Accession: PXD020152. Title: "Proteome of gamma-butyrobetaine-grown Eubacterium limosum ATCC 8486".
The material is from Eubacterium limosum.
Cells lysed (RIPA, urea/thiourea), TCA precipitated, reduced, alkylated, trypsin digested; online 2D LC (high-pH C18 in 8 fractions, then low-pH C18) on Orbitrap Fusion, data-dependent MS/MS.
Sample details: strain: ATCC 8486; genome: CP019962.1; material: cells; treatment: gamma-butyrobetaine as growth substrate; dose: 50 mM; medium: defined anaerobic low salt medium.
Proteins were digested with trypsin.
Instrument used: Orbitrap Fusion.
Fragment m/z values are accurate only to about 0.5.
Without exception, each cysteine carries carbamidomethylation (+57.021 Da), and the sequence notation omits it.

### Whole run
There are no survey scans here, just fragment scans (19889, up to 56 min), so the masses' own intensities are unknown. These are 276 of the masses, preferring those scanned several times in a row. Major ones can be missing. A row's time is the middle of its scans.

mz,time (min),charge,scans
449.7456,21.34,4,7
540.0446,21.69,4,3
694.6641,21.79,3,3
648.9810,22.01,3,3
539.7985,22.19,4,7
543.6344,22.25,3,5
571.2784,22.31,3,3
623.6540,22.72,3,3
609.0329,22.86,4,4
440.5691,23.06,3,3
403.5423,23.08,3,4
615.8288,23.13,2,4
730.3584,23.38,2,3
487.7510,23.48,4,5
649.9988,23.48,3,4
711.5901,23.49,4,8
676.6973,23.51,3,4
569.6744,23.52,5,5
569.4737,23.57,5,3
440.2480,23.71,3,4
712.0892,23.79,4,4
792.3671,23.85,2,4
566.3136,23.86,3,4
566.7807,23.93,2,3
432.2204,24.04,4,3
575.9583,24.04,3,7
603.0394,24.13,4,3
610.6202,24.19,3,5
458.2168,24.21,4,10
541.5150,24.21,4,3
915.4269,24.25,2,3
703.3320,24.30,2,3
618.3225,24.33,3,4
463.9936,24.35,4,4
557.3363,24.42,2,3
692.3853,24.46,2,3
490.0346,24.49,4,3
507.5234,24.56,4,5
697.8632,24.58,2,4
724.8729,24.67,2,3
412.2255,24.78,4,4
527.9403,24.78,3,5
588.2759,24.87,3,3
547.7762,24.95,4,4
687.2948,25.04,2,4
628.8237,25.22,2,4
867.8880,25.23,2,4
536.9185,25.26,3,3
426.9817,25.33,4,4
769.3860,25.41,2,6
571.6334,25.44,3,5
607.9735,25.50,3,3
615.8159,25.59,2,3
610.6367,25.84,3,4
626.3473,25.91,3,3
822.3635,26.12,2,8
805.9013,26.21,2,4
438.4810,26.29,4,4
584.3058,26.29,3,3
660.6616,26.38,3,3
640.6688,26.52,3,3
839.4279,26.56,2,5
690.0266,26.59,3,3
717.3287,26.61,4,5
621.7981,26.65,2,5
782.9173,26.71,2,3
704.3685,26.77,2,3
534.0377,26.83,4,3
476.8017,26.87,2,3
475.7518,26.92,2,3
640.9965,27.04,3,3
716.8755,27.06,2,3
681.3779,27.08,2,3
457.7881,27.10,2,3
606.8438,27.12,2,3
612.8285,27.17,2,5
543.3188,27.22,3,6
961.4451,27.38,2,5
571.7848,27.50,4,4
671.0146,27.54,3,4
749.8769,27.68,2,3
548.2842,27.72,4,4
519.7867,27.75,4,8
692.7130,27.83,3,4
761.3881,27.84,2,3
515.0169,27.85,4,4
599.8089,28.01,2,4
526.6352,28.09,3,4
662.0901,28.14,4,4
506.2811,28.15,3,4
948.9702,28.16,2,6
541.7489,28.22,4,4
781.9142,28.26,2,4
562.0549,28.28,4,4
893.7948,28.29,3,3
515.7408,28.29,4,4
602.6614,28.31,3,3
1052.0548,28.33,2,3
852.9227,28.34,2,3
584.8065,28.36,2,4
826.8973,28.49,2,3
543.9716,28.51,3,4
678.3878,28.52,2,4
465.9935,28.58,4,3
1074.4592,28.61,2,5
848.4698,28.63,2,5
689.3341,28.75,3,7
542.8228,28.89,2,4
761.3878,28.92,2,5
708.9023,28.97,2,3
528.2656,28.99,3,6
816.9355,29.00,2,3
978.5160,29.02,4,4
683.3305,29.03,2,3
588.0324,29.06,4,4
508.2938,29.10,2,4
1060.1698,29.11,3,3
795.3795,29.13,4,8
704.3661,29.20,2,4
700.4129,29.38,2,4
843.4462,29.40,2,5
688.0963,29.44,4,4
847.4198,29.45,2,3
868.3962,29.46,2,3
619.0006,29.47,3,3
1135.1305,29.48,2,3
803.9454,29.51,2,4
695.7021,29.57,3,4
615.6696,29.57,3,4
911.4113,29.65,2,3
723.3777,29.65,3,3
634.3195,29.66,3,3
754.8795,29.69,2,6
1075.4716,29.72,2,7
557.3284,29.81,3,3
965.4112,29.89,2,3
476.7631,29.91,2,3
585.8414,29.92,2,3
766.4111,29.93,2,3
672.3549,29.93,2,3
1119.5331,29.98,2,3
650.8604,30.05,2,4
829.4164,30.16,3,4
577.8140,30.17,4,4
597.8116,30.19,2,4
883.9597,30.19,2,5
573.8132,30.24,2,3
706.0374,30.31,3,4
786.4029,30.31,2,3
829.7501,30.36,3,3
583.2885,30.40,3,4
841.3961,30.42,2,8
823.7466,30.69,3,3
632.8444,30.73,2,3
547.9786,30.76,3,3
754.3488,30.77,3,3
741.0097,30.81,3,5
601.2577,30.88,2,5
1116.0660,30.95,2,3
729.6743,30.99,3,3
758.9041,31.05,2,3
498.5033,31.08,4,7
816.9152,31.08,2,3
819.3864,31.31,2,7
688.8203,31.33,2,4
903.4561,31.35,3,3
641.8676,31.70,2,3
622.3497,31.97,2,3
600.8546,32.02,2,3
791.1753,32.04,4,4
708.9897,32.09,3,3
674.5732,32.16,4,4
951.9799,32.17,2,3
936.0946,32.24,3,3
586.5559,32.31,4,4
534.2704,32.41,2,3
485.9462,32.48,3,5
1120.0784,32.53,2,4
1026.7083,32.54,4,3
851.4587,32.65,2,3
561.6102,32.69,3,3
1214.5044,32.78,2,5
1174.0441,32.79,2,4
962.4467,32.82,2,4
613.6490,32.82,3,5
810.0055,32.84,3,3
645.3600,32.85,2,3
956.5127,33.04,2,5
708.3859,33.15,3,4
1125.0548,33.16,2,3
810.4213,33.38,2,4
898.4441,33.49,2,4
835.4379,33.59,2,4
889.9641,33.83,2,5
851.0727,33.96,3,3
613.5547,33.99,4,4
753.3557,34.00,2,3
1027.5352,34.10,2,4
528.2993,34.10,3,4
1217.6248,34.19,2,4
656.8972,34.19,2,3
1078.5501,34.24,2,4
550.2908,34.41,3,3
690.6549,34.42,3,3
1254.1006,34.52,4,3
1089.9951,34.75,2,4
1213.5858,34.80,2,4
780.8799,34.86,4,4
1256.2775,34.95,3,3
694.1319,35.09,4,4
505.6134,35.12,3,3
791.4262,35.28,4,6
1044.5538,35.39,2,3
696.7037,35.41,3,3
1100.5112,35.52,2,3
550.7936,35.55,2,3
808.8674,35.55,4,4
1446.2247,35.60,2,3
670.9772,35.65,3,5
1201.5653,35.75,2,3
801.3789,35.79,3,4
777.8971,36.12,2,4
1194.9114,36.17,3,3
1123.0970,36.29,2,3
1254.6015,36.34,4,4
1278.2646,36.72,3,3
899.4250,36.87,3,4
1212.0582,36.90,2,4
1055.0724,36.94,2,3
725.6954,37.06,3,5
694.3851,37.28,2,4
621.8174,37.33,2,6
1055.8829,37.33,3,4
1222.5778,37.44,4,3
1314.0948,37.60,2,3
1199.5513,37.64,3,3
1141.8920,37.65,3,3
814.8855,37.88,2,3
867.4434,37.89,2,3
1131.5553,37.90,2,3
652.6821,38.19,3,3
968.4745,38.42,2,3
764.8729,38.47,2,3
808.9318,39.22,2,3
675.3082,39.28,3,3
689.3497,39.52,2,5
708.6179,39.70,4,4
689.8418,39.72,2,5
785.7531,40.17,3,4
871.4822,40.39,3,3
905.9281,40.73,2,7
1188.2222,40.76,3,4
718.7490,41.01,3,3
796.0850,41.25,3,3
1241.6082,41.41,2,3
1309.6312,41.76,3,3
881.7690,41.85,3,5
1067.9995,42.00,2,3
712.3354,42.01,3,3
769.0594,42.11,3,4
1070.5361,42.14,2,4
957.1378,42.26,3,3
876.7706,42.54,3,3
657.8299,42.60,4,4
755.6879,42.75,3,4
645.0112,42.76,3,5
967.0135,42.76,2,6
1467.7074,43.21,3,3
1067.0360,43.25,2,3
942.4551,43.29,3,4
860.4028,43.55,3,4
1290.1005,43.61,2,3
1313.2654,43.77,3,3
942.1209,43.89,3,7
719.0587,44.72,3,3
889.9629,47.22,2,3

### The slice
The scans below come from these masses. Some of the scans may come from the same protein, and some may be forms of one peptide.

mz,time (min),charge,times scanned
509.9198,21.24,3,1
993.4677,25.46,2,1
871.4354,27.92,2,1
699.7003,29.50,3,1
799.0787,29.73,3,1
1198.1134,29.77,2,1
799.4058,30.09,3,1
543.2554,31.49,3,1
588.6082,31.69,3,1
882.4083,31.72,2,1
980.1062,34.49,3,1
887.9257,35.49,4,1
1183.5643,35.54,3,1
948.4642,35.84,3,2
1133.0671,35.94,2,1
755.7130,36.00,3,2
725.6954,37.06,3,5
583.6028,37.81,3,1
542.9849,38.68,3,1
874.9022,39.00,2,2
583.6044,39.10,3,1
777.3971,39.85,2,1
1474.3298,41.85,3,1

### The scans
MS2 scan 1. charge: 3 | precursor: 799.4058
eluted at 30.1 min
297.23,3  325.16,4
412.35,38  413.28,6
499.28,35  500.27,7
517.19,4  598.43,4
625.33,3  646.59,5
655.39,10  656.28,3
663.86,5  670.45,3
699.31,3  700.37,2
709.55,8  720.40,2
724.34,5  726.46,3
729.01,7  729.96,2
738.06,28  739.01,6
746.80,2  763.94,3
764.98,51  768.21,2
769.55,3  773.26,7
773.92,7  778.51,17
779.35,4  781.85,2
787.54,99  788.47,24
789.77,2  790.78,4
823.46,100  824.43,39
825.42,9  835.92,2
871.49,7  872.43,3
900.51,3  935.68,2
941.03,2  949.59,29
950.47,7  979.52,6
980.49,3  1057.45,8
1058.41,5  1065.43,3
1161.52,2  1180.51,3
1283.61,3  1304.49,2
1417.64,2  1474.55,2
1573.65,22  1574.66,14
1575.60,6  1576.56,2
Fragment assignments: y9 (823.46), b17^2 (787.54), y9 13C (824.43), y9^2 (412.35), y5 (499.28), b21^2 (949.59), b16^2 (738.06), b17 (1573.65), b17-H2O^2 (778.51), b17 13C (1574.66), y7 (655.39), b12 (1057.45), b16-H2O^2 (729.01), y5 13C (500.27), y11 (979.52), b12 13C (1058.41), y6 (598.43), y11 13C (980.49), b8 (699.31), y8 (726.46), y7 13C (656.28), y14^2 (670.45), b18^2 (835.92), b16 (1474.55), b15 (1417.64), b14 (1304.49)
Match: GAGVQGTQN(+0.98)GSVSCIGVPAGVPGGIR
ID confidence: possible
Source protein: Propanediol dehydratase (pduC, A0AAC9QSZ4), if the peptide is right

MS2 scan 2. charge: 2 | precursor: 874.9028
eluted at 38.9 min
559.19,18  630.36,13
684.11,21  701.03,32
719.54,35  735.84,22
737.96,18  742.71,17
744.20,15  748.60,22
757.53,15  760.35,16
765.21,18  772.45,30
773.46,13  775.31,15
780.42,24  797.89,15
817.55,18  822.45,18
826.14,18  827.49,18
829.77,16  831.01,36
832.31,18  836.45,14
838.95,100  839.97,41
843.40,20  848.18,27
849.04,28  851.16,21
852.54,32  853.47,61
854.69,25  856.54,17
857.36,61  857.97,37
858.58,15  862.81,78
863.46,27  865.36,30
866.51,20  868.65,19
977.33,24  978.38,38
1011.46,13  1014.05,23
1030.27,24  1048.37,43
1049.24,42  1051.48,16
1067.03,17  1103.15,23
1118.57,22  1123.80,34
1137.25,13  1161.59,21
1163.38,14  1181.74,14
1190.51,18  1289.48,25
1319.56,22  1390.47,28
Fragment assignments: none
Match: no confident match

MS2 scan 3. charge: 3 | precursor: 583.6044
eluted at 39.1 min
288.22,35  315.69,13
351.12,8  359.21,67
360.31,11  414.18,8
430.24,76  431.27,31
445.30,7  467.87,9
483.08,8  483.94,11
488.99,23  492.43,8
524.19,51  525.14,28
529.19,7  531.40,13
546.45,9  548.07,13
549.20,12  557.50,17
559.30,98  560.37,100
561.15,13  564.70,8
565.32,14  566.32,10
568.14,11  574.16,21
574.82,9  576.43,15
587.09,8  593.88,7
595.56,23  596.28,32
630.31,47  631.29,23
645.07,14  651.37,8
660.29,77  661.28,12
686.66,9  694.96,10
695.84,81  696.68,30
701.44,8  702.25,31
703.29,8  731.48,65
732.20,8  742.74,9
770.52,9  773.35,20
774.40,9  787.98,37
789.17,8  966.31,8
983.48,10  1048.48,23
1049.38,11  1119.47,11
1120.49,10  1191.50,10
Fragment assignments: b10^2 (560.37), y5 (559.30), b13^2 (695.84), b12^2 (660.29), y4 (430.24), y3 (359.21), b14^2 (731.48), y10^2 (524.19), y6 (630.31), b15^2 (787.98), y2 (288.22), b6 (702.25), y4 13C (431.27), y9^2 (488.99), y6 13C (631.29), b9 (1048.48), b7 (773.35), y12^2 (645.07), y6^2 (315.69), b10 (1119.47), b9 13C (1049.38), y3 13C (360.31), b7 13C (774.40), b12-H2O^2 (651.37), y7 (701.44), b6 13C (703.29)
Match: DN(+0.98)MVQIACDAAEAAIR
ID confidence: possible
Other possibilities: DNMVQ(+0.98)IACDAAEAAIR (unlikely)
Source protein: Propanediol dehydratase (pduC, A0AAC9QSZ4)

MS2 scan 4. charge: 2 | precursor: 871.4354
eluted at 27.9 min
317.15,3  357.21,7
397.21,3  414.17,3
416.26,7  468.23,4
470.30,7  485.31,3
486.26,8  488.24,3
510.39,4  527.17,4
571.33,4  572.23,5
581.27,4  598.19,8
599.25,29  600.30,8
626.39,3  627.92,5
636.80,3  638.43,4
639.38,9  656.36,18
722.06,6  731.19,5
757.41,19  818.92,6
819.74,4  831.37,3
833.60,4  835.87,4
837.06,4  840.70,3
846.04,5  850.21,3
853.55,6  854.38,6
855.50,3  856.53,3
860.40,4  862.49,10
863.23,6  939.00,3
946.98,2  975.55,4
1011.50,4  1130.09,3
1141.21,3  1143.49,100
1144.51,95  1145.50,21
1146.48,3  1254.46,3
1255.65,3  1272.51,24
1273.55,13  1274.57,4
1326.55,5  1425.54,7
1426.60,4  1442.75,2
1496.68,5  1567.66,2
Fragment assignments: y11 (1143.49), b6 (599.25), y12 (1272.51), y15^2 (757.41), y12 13C (1273.55), p-H2O^2 (862.49), b6 13C (600.30), b5 (470.30), b4 (357.21), y4 (416.26), a9 (854.38), y11^2 (572.23), b13 (1326.55), b6-H2O (581.27), y9 (975.55), b10 (1011.50), a6 (571.33), y8 (860.40), y3 (317.15), y12-H2O (1254.46), y12-H2O 13C (1255.65), y9^2 (488.24), y12^2 (636.80), b16 (1567.66), y14 (1442.75)
Match: IDAGLQ(+0.98)PADEDTVVAAR
ID confidence: confident
Source protein: Propanediol dehydratase (pduC, A0AAC9QSZ4)

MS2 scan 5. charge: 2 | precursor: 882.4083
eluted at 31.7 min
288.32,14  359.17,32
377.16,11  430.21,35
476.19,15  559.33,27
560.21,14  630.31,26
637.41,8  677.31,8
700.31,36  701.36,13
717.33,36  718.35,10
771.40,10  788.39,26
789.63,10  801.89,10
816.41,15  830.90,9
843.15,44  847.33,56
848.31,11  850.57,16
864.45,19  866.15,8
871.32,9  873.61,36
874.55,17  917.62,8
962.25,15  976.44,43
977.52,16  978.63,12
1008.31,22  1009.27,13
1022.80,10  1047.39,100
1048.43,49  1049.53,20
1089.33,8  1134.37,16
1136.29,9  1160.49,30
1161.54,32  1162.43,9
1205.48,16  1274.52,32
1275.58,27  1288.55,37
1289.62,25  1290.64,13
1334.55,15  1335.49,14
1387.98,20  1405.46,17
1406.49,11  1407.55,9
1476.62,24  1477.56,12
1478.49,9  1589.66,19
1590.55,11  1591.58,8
Fragment assignments: y10 (1047.39), y10 13C (1048.43), y9 (976.44), y12 (1288.55), b6 (717.33), b6-NH3 (700.31), p-H2O^2 (873.61), y4 (430.21), y3 (359.17), y11 (1160.49), y5 (559.33), y6 (630.31), b7 (788.39), y12 13C (1289.62), b14 (1476.62), b15 (1589.66), b13 (1405.46), y9 13C (977.52), b10 (1134.37), b11 (1205.48), b12 (1334.55), y8 (816.41), b4 (476.19), b12 13C (1335.49), y7 (701.36), b14 13C (1477.56), b15 13C (1590.55), b13 13C (1406.49), b3 (377.16), b6 13C (718.35), b7-NH3 (771.40)
Match: DNM(+15.99)VQIACDAAEAAIR
ID confidence: confident
Source protein: Propanediol dehydratase (pduC, A0AAC9QSZ4)

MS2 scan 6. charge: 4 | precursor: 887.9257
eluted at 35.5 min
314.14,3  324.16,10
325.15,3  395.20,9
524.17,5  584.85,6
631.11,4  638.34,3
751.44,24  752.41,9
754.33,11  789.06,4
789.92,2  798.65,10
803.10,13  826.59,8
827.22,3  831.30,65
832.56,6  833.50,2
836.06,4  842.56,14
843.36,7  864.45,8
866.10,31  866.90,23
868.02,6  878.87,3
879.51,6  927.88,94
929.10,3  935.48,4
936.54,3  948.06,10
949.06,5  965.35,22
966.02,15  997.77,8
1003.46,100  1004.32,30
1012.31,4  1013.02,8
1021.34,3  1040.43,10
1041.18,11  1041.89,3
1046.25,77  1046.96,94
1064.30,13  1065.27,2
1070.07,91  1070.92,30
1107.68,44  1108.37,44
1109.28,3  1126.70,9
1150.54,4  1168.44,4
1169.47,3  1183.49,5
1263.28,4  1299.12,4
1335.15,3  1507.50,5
Fragment assignments: y26^3 or y17-H2O^2 (1003.46), y24^3 (927.88), y28^3 (1070.07), y27^3 (1046.25), y29^3 (1107.68), y22^3 (866.10), b7-H2O or y19^3 (751.44), y25^3 (965.35), y21^3 (842.56), b3-H2O or y5^2 (324.16), y16^2 (948.06), y19^2 (1126.70), b4-H2O (395.20), b8-H2O (864.45), y14^2 (832.56), b5-H2O (524.17), b9-H2O (935.48), y17^2 (1012.31), y21^2 (1263.28), y10^2 (631.11), b6-H2O (638.34)
Match: EVLAENLLAACLDLECASSNDQTFTHSDLRR
ID confidence: confident
Source protein: Propanediol dehydratase (pduC, A0AAC9QSZ4)

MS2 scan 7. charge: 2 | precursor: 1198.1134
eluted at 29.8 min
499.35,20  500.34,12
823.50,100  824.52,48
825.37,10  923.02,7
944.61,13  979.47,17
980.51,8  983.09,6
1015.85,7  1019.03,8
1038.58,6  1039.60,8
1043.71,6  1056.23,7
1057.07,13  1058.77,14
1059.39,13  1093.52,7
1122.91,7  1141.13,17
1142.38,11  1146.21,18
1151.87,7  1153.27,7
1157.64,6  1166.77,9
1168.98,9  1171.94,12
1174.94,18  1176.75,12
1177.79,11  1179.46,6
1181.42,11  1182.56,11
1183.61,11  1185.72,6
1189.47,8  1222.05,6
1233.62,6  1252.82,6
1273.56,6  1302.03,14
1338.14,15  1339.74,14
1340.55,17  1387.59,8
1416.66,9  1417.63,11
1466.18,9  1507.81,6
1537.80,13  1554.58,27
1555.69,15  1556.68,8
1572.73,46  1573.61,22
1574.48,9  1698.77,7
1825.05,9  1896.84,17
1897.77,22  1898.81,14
Fragment assignments: y9 (823.50), y9 13C (824.52), b17 (1572.73), b21 13C (1897.77), b17 13C (1573.61), y5 (499.35), b21 (1896.84), y11 (979.47), y14 (1339.74), y19 (1825.05), b15 (1416.66), y11 13C (980.51), b12-NH3 (1039.60), y22^2 (1056.23), y21-H2O^2 (983.09), b12-H2O (1038.58), y16-H2O (1507.81), y13 (1252.82)
Match: GAGVQGTQNGSVSCIGVPAGVPGGIR
ID confidence: probable
Source protein: Propanediol dehydratase (pduC, A0AAC9QSZ4)

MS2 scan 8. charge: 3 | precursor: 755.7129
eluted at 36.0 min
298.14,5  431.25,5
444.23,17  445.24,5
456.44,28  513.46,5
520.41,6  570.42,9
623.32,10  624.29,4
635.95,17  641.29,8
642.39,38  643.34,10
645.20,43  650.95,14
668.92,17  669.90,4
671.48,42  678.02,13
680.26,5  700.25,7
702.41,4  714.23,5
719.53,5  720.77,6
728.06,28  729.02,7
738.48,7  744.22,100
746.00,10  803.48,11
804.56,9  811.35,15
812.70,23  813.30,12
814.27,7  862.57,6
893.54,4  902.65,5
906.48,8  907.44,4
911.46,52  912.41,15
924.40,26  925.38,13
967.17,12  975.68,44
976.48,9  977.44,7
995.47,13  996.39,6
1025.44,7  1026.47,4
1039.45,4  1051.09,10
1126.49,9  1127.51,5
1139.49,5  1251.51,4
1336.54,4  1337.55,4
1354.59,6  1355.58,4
Fragment assignments: y9 (911.46), y19^2 (975.68), y13^2 (671.48), y6 (642.39), y9^2 (456.44), y14^2 (728.06), b8 (924.40), y4 (444.23), y12^2 (635.95), b12-H2O^2 (668.92), y9 13C (912.41), b7 (811.35), b12^2 (678.02), b9 (995.47), b8 13C (925.38), y16^2 (813.30), b15-H2O^2 (803.48), y6 13C (643.34), b14-H2O^2 (746.00), b5-H2O (623.32), b20-H2O^2 (1051.09), y11^2 (570.42), b10 (1126.49), b5 (641.29), b8-H2O (906.48), y10 (1025.44), y17^2 (862.57), b12 (1354.59), b9 13C (996.39), y11 (1139.49), y10^2 (513.46), b10 13C (1127.51), b2-H2O (298.14), b6-H2O (680.26), y4 13C (445.24), b12-NH3 (1337.55), b8-H2O 13C (907.44), y10 13C (1026.47), b12-H2O (1336.54), b12 13C (1355.58)
Match: EWPEVGLIAMNNPGDPTPSLK
ID confidence: confident
Source protein: Propanediol dehydratase (pduC, A0AAC9QSZ4)

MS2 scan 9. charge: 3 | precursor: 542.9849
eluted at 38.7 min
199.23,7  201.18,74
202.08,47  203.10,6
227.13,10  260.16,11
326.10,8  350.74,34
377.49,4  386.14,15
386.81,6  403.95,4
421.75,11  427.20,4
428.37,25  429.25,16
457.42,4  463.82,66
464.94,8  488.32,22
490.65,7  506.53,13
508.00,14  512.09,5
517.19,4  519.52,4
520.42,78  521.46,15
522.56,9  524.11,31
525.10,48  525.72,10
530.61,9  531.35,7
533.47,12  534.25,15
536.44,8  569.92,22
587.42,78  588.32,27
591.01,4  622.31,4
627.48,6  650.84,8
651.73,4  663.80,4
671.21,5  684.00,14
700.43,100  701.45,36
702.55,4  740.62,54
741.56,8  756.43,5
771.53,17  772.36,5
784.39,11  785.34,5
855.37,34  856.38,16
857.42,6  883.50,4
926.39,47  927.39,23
Fragment assignments: y6 (700.43), b10^2 (520.42), y5 (587.42), b9^2 (463.82), b14^2 (740.62), b9 (926.39), y6 13C (701.45), y6^2 (350.74), b8 (855.37), y5 13C (588.32), b8^2 (428.37), b9 13C (927.39), b11^2 (569.92), y4 (488.32), y7 (771.53), b8 13C (856.38), y7^2 (386.14), b13^2 (684.00), y2 (260.16), y8^2 (421.75), b7 (784.39), b2 (227.13), y12^2 (650.84), b3 (326.10), a2 (199.23), y7 13C (772.36), b7 13C (785.34)
Match: ILVVDDEAAIVDLIK at M+1
ID confidence: probable
Source protein: Stage 0 sporulation protein A homolog (B2M23_14090, A0AAC9W3T0)

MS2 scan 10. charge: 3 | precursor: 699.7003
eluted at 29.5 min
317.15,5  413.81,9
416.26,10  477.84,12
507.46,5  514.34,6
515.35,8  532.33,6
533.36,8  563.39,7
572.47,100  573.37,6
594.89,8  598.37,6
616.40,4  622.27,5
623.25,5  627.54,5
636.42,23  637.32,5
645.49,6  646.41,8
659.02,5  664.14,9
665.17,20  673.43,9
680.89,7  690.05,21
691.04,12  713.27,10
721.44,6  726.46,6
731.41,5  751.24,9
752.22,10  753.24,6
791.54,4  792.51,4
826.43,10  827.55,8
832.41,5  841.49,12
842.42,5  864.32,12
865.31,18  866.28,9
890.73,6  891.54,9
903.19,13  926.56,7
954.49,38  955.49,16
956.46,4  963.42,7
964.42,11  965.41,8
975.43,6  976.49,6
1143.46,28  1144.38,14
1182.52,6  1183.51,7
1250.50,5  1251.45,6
Against scan 4, the neutral mass is about 355.22 Da heavier. The peaks in common include scan 4's y3, y4, y9, y11, y11^2 and y12^2. Shifted by that mass: that scan's b6 to 954.49 (b9 here).
Fragment assignments: y11^2 (572.47), b9 (954.49), y11 (1143.46), y12^2 (636.42), b9 13C (955.49), y11 13C (1144.38), b9^2 (477.84), b16^2 (841.49), y4 (416.26), b8 (826.43), b7 or y7-H2O (713.27), b8^2 (413.81), y5 (515.35), y14^2 (721.44), y9 (975.43), y6-H2O (598.37), y7 (731.41), y3 (317.15), b16-H2O^2 (832.41), y6 (616.40)
Match: DLKIDAGLQPADEDTVVAAR
ID confidence: confident
Source protein: Propanediol dehydratase (pduC, A0AAC9QSZ4)

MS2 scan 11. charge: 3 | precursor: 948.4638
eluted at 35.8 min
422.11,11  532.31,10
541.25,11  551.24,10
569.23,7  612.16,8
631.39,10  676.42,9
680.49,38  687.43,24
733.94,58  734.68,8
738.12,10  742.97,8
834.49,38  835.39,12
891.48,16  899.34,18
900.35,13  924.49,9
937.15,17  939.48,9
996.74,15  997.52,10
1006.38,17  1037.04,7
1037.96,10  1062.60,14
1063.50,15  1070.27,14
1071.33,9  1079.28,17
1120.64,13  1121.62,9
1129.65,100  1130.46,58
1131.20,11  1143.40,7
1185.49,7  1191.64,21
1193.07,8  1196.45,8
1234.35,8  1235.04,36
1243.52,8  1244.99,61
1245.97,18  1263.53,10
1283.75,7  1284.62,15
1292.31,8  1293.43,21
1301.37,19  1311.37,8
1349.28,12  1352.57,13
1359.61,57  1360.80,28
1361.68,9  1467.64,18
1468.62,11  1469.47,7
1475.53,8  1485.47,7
Fragment assignments: y20^2 (1129.65), y22^2 (1244.99), b13-H2O^2 (733.94), y12 (1359.61), y12^2 (680.49), y7 (834.49), y12 13C (1360.80), y6 (687.43), y10 (1191.64), y23^2 (1301.37), b13-NH3 (1467.64), b19^2 (1079.28), b16^2 (891.48), y9 (1062.60), y20-H2O^2 (1120.64), y7 13C (835.39), b24^2 or y24-H2O^2 (1349.28), b13-NH3 13C (1468.62), y13^2 (738.12), y18^2 (1037.96), b12-H2O^2 (676.42), b22^2 (1243.52), b13^2 (742.97), b20^2 (1143.40), b5-NH3 (569.23), b23-H2O^2 (1283.75)
Match: QNITEPSGHYLEDPAEDLFEQAVLK
ID confidence: confident
Source protein: Uncharacterized protein (B2M23_03920, A0AAC9W2A4)

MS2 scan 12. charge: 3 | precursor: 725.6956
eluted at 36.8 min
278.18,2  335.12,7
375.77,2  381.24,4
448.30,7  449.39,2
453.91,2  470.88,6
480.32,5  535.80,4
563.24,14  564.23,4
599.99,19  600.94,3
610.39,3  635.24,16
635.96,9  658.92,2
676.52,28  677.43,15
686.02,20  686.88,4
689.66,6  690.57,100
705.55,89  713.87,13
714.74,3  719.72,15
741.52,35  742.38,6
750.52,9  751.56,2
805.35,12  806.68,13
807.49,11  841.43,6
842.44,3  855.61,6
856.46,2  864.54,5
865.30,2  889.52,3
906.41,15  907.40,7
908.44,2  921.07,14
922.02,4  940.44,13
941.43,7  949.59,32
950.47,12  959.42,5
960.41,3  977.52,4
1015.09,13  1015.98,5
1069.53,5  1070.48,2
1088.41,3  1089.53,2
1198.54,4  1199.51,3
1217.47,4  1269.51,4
Fragment assignments: b14-H2O^2 (741.52), b18^2 (949.59), b13^2 (686.02), b11^2 (599.99), b12^2 (635.24), y8 (906.41), p-H2O^3 (719.72), y5 (563.24), b17^2 (921.07), b9 (940.44), b19^2 (1015.09), b15^2 (806.68), y7 (805.35), b14^2 (750.52), y4 (448.30), y8 13C (907.40), b9 13C (941.43), y3 (335.12), b8 (841.43), b10 (1069.53), y9-H2O (959.42), b16^2 (864.54), b4 (381.24), b11 (1198.54), b12 (1269.51), y9 (977.52), y5 13C (564.23), b6 (610.39), b8 13C (842.44), b11 13C (1199.51), b10 13C (1070.48), y2 (278.18), y4 13C (449.39)
Match: PGILTQCAVEEATELDLGMK
ID confidence: confident
Source protein: Propanediol dehydratase (pduC, A0AAC9QSZ4)

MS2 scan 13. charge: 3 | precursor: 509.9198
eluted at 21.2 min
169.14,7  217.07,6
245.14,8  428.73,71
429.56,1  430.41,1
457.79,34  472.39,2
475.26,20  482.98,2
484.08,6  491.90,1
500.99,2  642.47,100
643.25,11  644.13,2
Fragment assignments: y11^2 (642.47), y11^3 (428.73), b2 (245.14), a2 (217.07)
Match: LMPSNQCHVTNVK
ID confidence: possible
Source protein: Propanediol dehydratase (pduC, A0AAC9QSZ4), if the peptide is right

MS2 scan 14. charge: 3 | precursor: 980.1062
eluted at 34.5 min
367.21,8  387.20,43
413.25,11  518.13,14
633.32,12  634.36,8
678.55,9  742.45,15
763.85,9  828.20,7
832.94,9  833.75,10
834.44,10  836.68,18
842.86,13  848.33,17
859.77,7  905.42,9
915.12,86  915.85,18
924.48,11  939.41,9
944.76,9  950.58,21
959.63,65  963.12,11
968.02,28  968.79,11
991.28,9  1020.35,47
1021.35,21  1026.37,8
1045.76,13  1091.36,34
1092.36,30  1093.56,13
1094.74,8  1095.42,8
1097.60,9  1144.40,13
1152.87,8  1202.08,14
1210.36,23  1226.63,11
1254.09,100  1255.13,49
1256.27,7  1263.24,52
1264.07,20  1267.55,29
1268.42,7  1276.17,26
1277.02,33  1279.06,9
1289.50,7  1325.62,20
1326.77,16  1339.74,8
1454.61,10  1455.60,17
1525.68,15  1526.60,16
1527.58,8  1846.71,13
Fragment assignments: y23-H2O^2 (1254.09), b17-H2O^2 (915.12), b18^2 (959.63), y23^2 (1263.24), y9 (1020.35), y3 (387.20), y10 (1091.36), b24^2 (1276.17), b23^2 (1210.36), b18-H2O^2 or b9-H2O (950.58), y9 13C (1021.35), b12 (1325.62), y7 (848.33), b14 13C (1526.60), b12 13C (1326.77), y14^2 (742.45), b14 (1525.68), y4 (518.13), b17 (1846.71), b20^2 (1045.76), b16^2 (842.86), y5 (633.32), b11 (1226.63), b4 (413.25), b13 (1454.61), b10 (1097.60), y8 (905.42), b14^2 (763.85), b22^2 (1152.87)
Match: ELGLPEITDEEVEAGTYAN(+0.98)GSQDMPDR at M+1
ID confidence: probable
Source protein: Propanediol dehydratase (pduC, A0AAC9QSZ4)

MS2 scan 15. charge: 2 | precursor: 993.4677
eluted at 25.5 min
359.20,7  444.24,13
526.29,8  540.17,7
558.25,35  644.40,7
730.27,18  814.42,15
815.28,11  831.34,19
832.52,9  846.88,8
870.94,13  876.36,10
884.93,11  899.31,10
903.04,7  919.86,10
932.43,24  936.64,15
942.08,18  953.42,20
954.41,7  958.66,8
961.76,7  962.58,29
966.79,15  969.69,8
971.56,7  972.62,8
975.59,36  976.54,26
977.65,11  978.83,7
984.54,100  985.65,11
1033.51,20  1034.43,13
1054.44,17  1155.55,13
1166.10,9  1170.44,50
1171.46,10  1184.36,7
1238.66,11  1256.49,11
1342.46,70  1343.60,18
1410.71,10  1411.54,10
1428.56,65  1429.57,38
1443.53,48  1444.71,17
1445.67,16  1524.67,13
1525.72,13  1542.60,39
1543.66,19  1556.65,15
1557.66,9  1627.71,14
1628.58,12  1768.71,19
Fragment assignments: p-H2O^2 (984.54), y13 (1342.46), b14 (1428.56), y11 (1170.44), y14 (1443.53), b15 (1542.60), b14 13C (1429.57), y5 (558.25), y9 (932.43), y10 (1033.51), b9 (953.42), b15 13C (1543.66), b17 (1768.71), y8 (831.34), y7 (730.27), y13 13C (1343.60), y14 13C (1444.71), b10 (1054.44), y15 (1556.65), y16^2 (814.42), y18^2 (936.64), y16 (1627.71), y4 (444.24), b11 (1155.55), y17^2 (870.94), y10 13C (1034.43), b15-H2O (1524.67), y16 13C (1628.58), b12 (1256.49), b17^2 (884.93), b14-NH3 (1411.54), y11 13C (1171.46), y15 13C (1557.66), y8 13C (832.52), b5-NH3 (526.29), y5-H2O (540.17), b9 13C (954.41), b6 (644.40), b3 (359.20)
Match: NMLALTGDHTTTGDNPEAK
ID confidence: probable

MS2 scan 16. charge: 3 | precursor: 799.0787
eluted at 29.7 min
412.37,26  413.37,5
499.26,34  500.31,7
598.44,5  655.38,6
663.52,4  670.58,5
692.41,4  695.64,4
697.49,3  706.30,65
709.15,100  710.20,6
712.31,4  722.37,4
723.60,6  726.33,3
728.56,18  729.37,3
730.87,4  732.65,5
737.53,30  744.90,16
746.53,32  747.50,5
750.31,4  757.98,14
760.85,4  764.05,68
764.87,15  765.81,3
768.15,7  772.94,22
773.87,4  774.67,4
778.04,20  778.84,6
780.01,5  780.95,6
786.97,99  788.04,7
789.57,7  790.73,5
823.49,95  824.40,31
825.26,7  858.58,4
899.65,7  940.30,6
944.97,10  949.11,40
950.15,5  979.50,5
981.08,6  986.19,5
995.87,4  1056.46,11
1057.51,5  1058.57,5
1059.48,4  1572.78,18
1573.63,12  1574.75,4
The same neutral mass as scan 7, at another charge and at about the same time. Shared peaks include scan 7's b17, y5, y9 and y11.
Fragment assignments: b15^2 (709.15), b17^2 (786.97), y9 (823.49), b21^2 (949.11), y5 (499.26), y9 13C (824.40), b16^2 (737.53), y9^2 (412.37), b17-H2O^2 (778.04), b17 (1572.78), b16-H2O^2 (728.56), b17 13C (1573.63), b12 (1056.46), y5 13C (500.31), b20^2 (899.65), y7 (655.38), y6 (598.44), b12 13C (1057.51), y14^2 (670.58), y11 (979.50), y8 (726.33)
Match: GAGVQGTQNGSVSCIGVPAGVPGGIR
ID confidence: probable
Source protein: Propanediol dehydratase (pduC, A0AAC9QSZ4)

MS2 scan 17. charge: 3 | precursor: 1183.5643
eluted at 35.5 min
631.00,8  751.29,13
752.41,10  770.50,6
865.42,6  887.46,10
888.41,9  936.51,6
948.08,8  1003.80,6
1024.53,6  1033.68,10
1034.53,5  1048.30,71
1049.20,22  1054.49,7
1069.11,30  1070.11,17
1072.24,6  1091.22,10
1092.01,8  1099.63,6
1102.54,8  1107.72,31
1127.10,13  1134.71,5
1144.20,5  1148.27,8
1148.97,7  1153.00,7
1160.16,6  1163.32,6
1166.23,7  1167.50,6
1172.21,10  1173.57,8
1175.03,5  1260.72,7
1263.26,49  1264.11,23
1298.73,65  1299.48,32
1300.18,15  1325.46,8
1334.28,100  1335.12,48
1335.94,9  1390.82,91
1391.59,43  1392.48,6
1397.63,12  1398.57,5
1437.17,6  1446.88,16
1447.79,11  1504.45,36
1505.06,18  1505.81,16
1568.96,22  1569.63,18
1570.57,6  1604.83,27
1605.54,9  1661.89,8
Same neutral mass as scan 6, at another charge and at about the same time. Recurring here: that scan's y10^2, y16^2, y21^2 and y29^3.
Fragment assignments: y23^2 (1334.28), y24^2 (1390.82), y22^2 (1298.73), y21^2 (1263.26), y26^2 (1504.45), y29^3 (1107.72), y18^2 (1069.11), y27^2 (1568.96), b7-H2O or y19^3 (751.29), y10^2 (631.00), y16^2 (948.08), y10 (1260.72), b8-NH3 (865.42), b10 (1024.53), b11-NH3 (1167.50), b9-NH3 (936.51)
Match: EVLAENLLAACLDLECASSNDQTFTHSDLRR
ID confidence: probable
Source protein: Propanediol dehydratase (pduC, A0AAC9QSZ4)

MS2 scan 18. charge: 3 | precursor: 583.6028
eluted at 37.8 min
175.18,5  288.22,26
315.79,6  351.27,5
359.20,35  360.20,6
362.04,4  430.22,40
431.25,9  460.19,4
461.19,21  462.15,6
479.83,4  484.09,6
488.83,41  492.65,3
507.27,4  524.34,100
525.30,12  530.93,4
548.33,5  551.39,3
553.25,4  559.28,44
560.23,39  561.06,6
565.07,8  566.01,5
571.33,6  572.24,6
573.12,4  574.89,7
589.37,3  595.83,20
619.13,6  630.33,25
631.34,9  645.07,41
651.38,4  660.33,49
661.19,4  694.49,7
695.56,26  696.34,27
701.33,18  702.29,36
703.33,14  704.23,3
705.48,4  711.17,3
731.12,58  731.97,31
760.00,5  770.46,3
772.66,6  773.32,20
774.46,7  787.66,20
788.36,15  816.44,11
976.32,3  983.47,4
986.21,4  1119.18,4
Against scan 5, this peptide measures about 15.02 Da lighter. Recurring here: that scan's y3, y4, y5, y6, y7, y8 and y9. Shifted by that mass: that scan's b3 to 362.04, b4 to 461.19, b6 to 702.29, b7 to 773.32.
Fragment assignments: y10^2 (524.34), b14^2 (731.12), b12^2 (660.33), y5 (559.28), y9^2 (488.83), y12^2 (645.07), y4 (430.22), b6 (702.29), y3 (359.20), b13^2 (695.56), y2 (288.22), y6 (630.33), b4 (461.19), b7 (773.32), b15^2 (787.66), b11^2 (595.83), y7 (701.33), b6 13C (703.33), y8 (816.44), y4 13C (431.25), y6 13C (631.34), y13^2 (694.49), b7 13C (774.46), b4 13C (462.15), y3 13C (360.20), y6^2 (315.79), y7^2 (351.27), y14^2 (760.00), y1 (175.18), b3 (362.04), y9 (976.32)
Match: DN(+0.98)MVQIACDAAEAAIR
ID confidence: probable
Source protein: Propanediol dehydratase (pduC, A0AAC9QSZ4)

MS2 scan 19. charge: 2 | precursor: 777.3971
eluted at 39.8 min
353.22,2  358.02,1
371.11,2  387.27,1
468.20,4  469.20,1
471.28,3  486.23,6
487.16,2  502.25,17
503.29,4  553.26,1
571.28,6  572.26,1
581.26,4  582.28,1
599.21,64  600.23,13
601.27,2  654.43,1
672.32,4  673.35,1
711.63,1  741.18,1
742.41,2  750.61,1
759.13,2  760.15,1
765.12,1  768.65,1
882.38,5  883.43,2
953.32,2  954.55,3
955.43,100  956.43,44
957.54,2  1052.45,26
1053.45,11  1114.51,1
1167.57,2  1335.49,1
Fragment assignments: y9 (955.43), b5 (599.21), y9 13C (956.43), b9 (1052.45), y5 (502.25), b5 13C (600.23), b9 13C (1053.45), a5 (571.28), b4 (486.23), b7 (882.38), b5-H2O (581.26), y7 (672.32), b4-H2O (468.20), y5 13C (503.29), y6 (601.27), b3 (371.11), b7 13C (883.43), b4 13C (487.16), y7 13C (673.35)
Match: EIQDIPWAVDPASI
ID confidence: confident
Source protein: Propanediol dehydratase (pduC, A0AAC9QSZ4)

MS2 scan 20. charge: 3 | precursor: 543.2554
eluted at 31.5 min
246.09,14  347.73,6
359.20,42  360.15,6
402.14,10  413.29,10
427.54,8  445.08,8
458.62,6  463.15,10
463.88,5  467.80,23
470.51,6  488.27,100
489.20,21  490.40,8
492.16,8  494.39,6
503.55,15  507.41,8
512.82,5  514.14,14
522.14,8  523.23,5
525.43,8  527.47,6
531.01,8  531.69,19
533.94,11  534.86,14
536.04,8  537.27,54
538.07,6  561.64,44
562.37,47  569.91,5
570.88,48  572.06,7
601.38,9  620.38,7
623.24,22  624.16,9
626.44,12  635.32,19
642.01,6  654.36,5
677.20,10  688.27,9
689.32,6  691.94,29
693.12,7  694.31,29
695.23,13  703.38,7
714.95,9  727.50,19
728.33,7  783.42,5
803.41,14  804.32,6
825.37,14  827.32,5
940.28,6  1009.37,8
Fragment assignments: y4 (488.27), p-H2O^3 (537.27), b10^2 (570.88), b10-H2O^2 (561.64), y3 (359.20), b6 (694.31), b12^2 (691.94), y8^2 (467.80), b5 (623.24), y4 13C (489.20), b13^2 (727.50), b11^2 (635.32), y9^2 (503.55), y7 (803.41), b9^2 (514.14), y2 (246.09), b7 (825.37), b6 13C (695.23), b11-H2O^2 (626.44), b6-NH3 (677.20), y7^2 (402.14), b7^2 (413.29), y6 (688.27), y5 (601.38), y12^2 (714.95), b5 13C (624.16), b4 (492.16), b9-H2O (1009.37), b8 (940.28), y3 13C (360.15), y7 13C (804.32)
Match: AQEYMAMDSLEIAR
ID confidence: confident
Source protein: Propanediol dehydratase (pduC, A0AAC9QSZ4)

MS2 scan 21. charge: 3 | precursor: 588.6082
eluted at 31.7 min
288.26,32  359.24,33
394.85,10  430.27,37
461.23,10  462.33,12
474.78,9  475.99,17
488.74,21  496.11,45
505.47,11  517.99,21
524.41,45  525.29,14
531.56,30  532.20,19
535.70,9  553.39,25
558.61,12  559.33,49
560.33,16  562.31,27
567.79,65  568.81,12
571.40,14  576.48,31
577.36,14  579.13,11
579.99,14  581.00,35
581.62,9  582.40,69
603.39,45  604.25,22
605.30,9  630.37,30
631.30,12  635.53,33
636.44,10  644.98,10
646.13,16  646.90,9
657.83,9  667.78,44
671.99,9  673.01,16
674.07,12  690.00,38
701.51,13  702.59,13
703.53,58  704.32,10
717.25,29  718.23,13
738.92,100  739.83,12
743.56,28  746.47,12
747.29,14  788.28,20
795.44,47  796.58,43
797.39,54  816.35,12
The same neutral mass as scan 5, at another charge and at about the same time. The peaks in common include scan 5's b6, b7, y3, y4, y5, y6 and y7.
Fragment assignments: b14^2 (738.92), b10^2 (567.79), b13^2 (703.53), y5 (559.33), b15^2 (795.44), b11^2 (603.39), y10^2 (524.41), b12^2 (667.78), y4 (430.27), y11^2 (581.00), y3 (359.24), y2 (288.26), y6 (630.37), b6 (717.25), y9^2 (488.74), b7 (788.28), b9^2 (532.20), y5 13C (560.33), b6 13C (718.23), y7 (701.51), y6 13C (631.30), y12^2 (644.98), b8^2 (474.78)
Match: DNM(+15.99)VQIACDAAEAAIR
ID confidence: confident
Source protein: Propanediol dehydratase (pduC, A0AAC9QSZ4)

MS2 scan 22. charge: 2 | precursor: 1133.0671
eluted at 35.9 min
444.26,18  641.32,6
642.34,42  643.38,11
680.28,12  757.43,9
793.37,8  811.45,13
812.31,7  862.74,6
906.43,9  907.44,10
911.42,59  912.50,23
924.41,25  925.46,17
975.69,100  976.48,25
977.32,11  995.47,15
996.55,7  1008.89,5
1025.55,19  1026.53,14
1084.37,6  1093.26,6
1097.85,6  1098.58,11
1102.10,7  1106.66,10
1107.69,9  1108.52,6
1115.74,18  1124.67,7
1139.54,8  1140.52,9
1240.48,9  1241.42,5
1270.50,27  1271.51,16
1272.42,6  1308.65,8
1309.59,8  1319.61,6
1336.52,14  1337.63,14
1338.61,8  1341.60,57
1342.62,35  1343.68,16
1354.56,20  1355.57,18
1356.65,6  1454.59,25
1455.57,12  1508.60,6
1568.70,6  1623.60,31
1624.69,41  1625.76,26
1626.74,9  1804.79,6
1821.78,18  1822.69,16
Same neutral mass as scan 8, in a different charge state and at about the same time. The peaks in common include scan 8's b9, b12, y4, y6, y9, y10, y11 and y19^2.
Fragment assignments: y19^2 (975.69), y9 (911.42), y13 (1341.60), y6 (642.34), y16 (1624.69), y13 13C (1342.62), b15 (1623.60), y12 (1270.50), y16 13C (1625.76), y14 (1454.59), b8 (924.41), y9 13C (912.50), b12 (1354.56), y10 (1025.55), b12 13C (1355.57), b17 (1821.78), y4 (444.26), b8 13C (925.46), y12 13C (1271.51), b17 13C (1822.69), b9 (995.47), y10 13C (1026.53), b12-H2O (1336.52), b12-H2O 13C (1337.63), b7 (811.45), y14 13C (1455.57), b6-H2O (680.28), y6 13C (643.38), b8-NH3 (907.44), y7 (757.43), b11 (1240.48), b8-H2O (906.43), y11 (1139.54), b7-H2O (793.37), b9 13C (996.55), b7 13C (812.31), b14 (1508.60), b5 (641.32), b17-NH3 (1804.79), b11 13C (1241.42)
Match: EWPEVGLIAMNNPGDPTPSLK
ID confidence: confident
Source protein: Propanediol dehydratase (pduC, A0AAC9QSZ4)

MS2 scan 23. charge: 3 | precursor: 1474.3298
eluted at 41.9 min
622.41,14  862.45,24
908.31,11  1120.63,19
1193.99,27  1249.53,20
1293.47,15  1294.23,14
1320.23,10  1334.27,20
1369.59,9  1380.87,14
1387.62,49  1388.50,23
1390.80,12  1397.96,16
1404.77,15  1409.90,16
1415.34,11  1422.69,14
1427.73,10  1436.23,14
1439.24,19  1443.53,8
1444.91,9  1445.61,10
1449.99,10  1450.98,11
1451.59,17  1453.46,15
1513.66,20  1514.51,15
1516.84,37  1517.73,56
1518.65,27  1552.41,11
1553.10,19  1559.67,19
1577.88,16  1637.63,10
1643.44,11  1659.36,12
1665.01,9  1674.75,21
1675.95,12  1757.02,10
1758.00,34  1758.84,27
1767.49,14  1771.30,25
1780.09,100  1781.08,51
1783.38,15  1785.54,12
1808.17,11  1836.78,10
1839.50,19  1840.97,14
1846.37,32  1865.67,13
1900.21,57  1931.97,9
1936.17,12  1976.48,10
Fragment assignments: y32^2 (1780.09), b33^2 (1900.21), y27^2 (1517.73), b12 (1387.62), b30^2 (1758.00), y22^2 (1193.99), b7 (862.45), b12 13C (1388.50), y14 (1513.66), y12 (1249.53), y11 (1120.63), y28^2 (1553.10), b27-H2O^2 (1577.88), y25^2 (1404.77), y14 13C (1514.51), y6 (622.41), b25-H2O^2 (1445.61), y33^2 (1836.78), b12-H2O (1369.59)
Match: EDLFDELPLDEAPEEEYSDNN(+0.98)LDDVTYENVDAVSLGAFK
ID confidence: possible
Other possibilities: EDLFDELPLDEAPEEEYSDN(+0.98)NLDDVTYENVDAVSLGAFK (unlikely); EDLFDELPLDEAPEEEYSDNNLDDVTYENVDAVSLGAFK at M+1 (unlikely)
Source protein: Uncharacterized protein (B2M23_03920, A0AAC9W2A4)

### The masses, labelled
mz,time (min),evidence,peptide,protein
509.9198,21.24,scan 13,LMPSNQCHVTNVK (uncertain),"pduC, if the peptide is right"
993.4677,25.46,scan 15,NMLALTGDHTTTGDNPEAK,-
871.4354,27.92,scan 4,IDAGLQ(+0.98)PADEDTVVAAR,pduC
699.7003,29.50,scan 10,DLKIDAGLQPADEDTVVAAR,pduC
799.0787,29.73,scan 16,GAGVQGTQNGSVSCIGVPAGVPGGIR,pduC
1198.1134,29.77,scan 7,GAGVQGTQNGSVSCIGVPAGVPGGIR,pduC
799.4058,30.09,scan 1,GAGVQGTQN(+0.98)GSVSCIGVPAGVPGGIR (only a guess),"pduC, if the peptide is right"
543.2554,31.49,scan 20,AQEYMAMDSLEIAR,pduC
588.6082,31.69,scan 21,DNM(+15.99)VQIACDAAEAAIR,pduC
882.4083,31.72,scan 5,DNM(+15.99)VQIACDAAEAAIR,pduC
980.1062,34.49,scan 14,ELGLPEITDEEVEAGTYAN(+0.98)GSQDMPDR at M+1,pduC
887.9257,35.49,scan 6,EVLAENLLAACLDLECASSNDQTFTHSDLRR,pduC
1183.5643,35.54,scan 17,EVLAENLLAACLDLECASSNDQTFTHSDLRR,pduC
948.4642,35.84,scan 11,QNITEPSGHYLEDPAEDLFEQAVLK,Uncharacterized protein (A0AAC9W2A4)
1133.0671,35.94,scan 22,EWPEVGLIAMNNPGDPTPSLK,pduC
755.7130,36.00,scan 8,EWPEVGLIAMNNPGDPTPSLK,pduC
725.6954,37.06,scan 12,PGILTQCAVEEATELDLGMK,pduC
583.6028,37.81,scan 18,DN(+0.98)MVQIACDAAEAAIR,pduC
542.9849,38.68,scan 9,ILVVDDEAAIVDLIK at M+1,Stage 0 sporulation protein A homolog (A0AAC9W3T0)
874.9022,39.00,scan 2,no label,-
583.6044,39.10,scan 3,DN(+0.98)MVQIACDAAEAAIR (site uncertain),pduC
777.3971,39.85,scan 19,EIQDIPWAVDPASI,pduC
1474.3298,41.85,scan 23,EDLFDELPLDEAPEEEYSDNN(+0.98)LDDVTYENVDAVSLGAFK (uncertain),Uncharacterized protein (A0AAC9W2A4)

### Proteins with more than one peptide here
- Scans 3, 4, 5, 6, 7, 8, 10, 12, 14, 16, 17, 18, 19, 20, 21 and 22: 10 peptides of Propanediol dehydratase (pduC, A0AAC9QSZ4). These scans cover residues 22-42, 76-89, 149-164, 195-214, 289-345, 393-412, 425-451 and 539-552 of its 552 residues. Scans 1 and 13 may belong here too.
- Scans 11 and 23: 2 peptides of Uncharacterized protein (B2M23_03920, A0AAC9W2A4). These scans cover residues 52-76 and 373-411 of its 548 residues.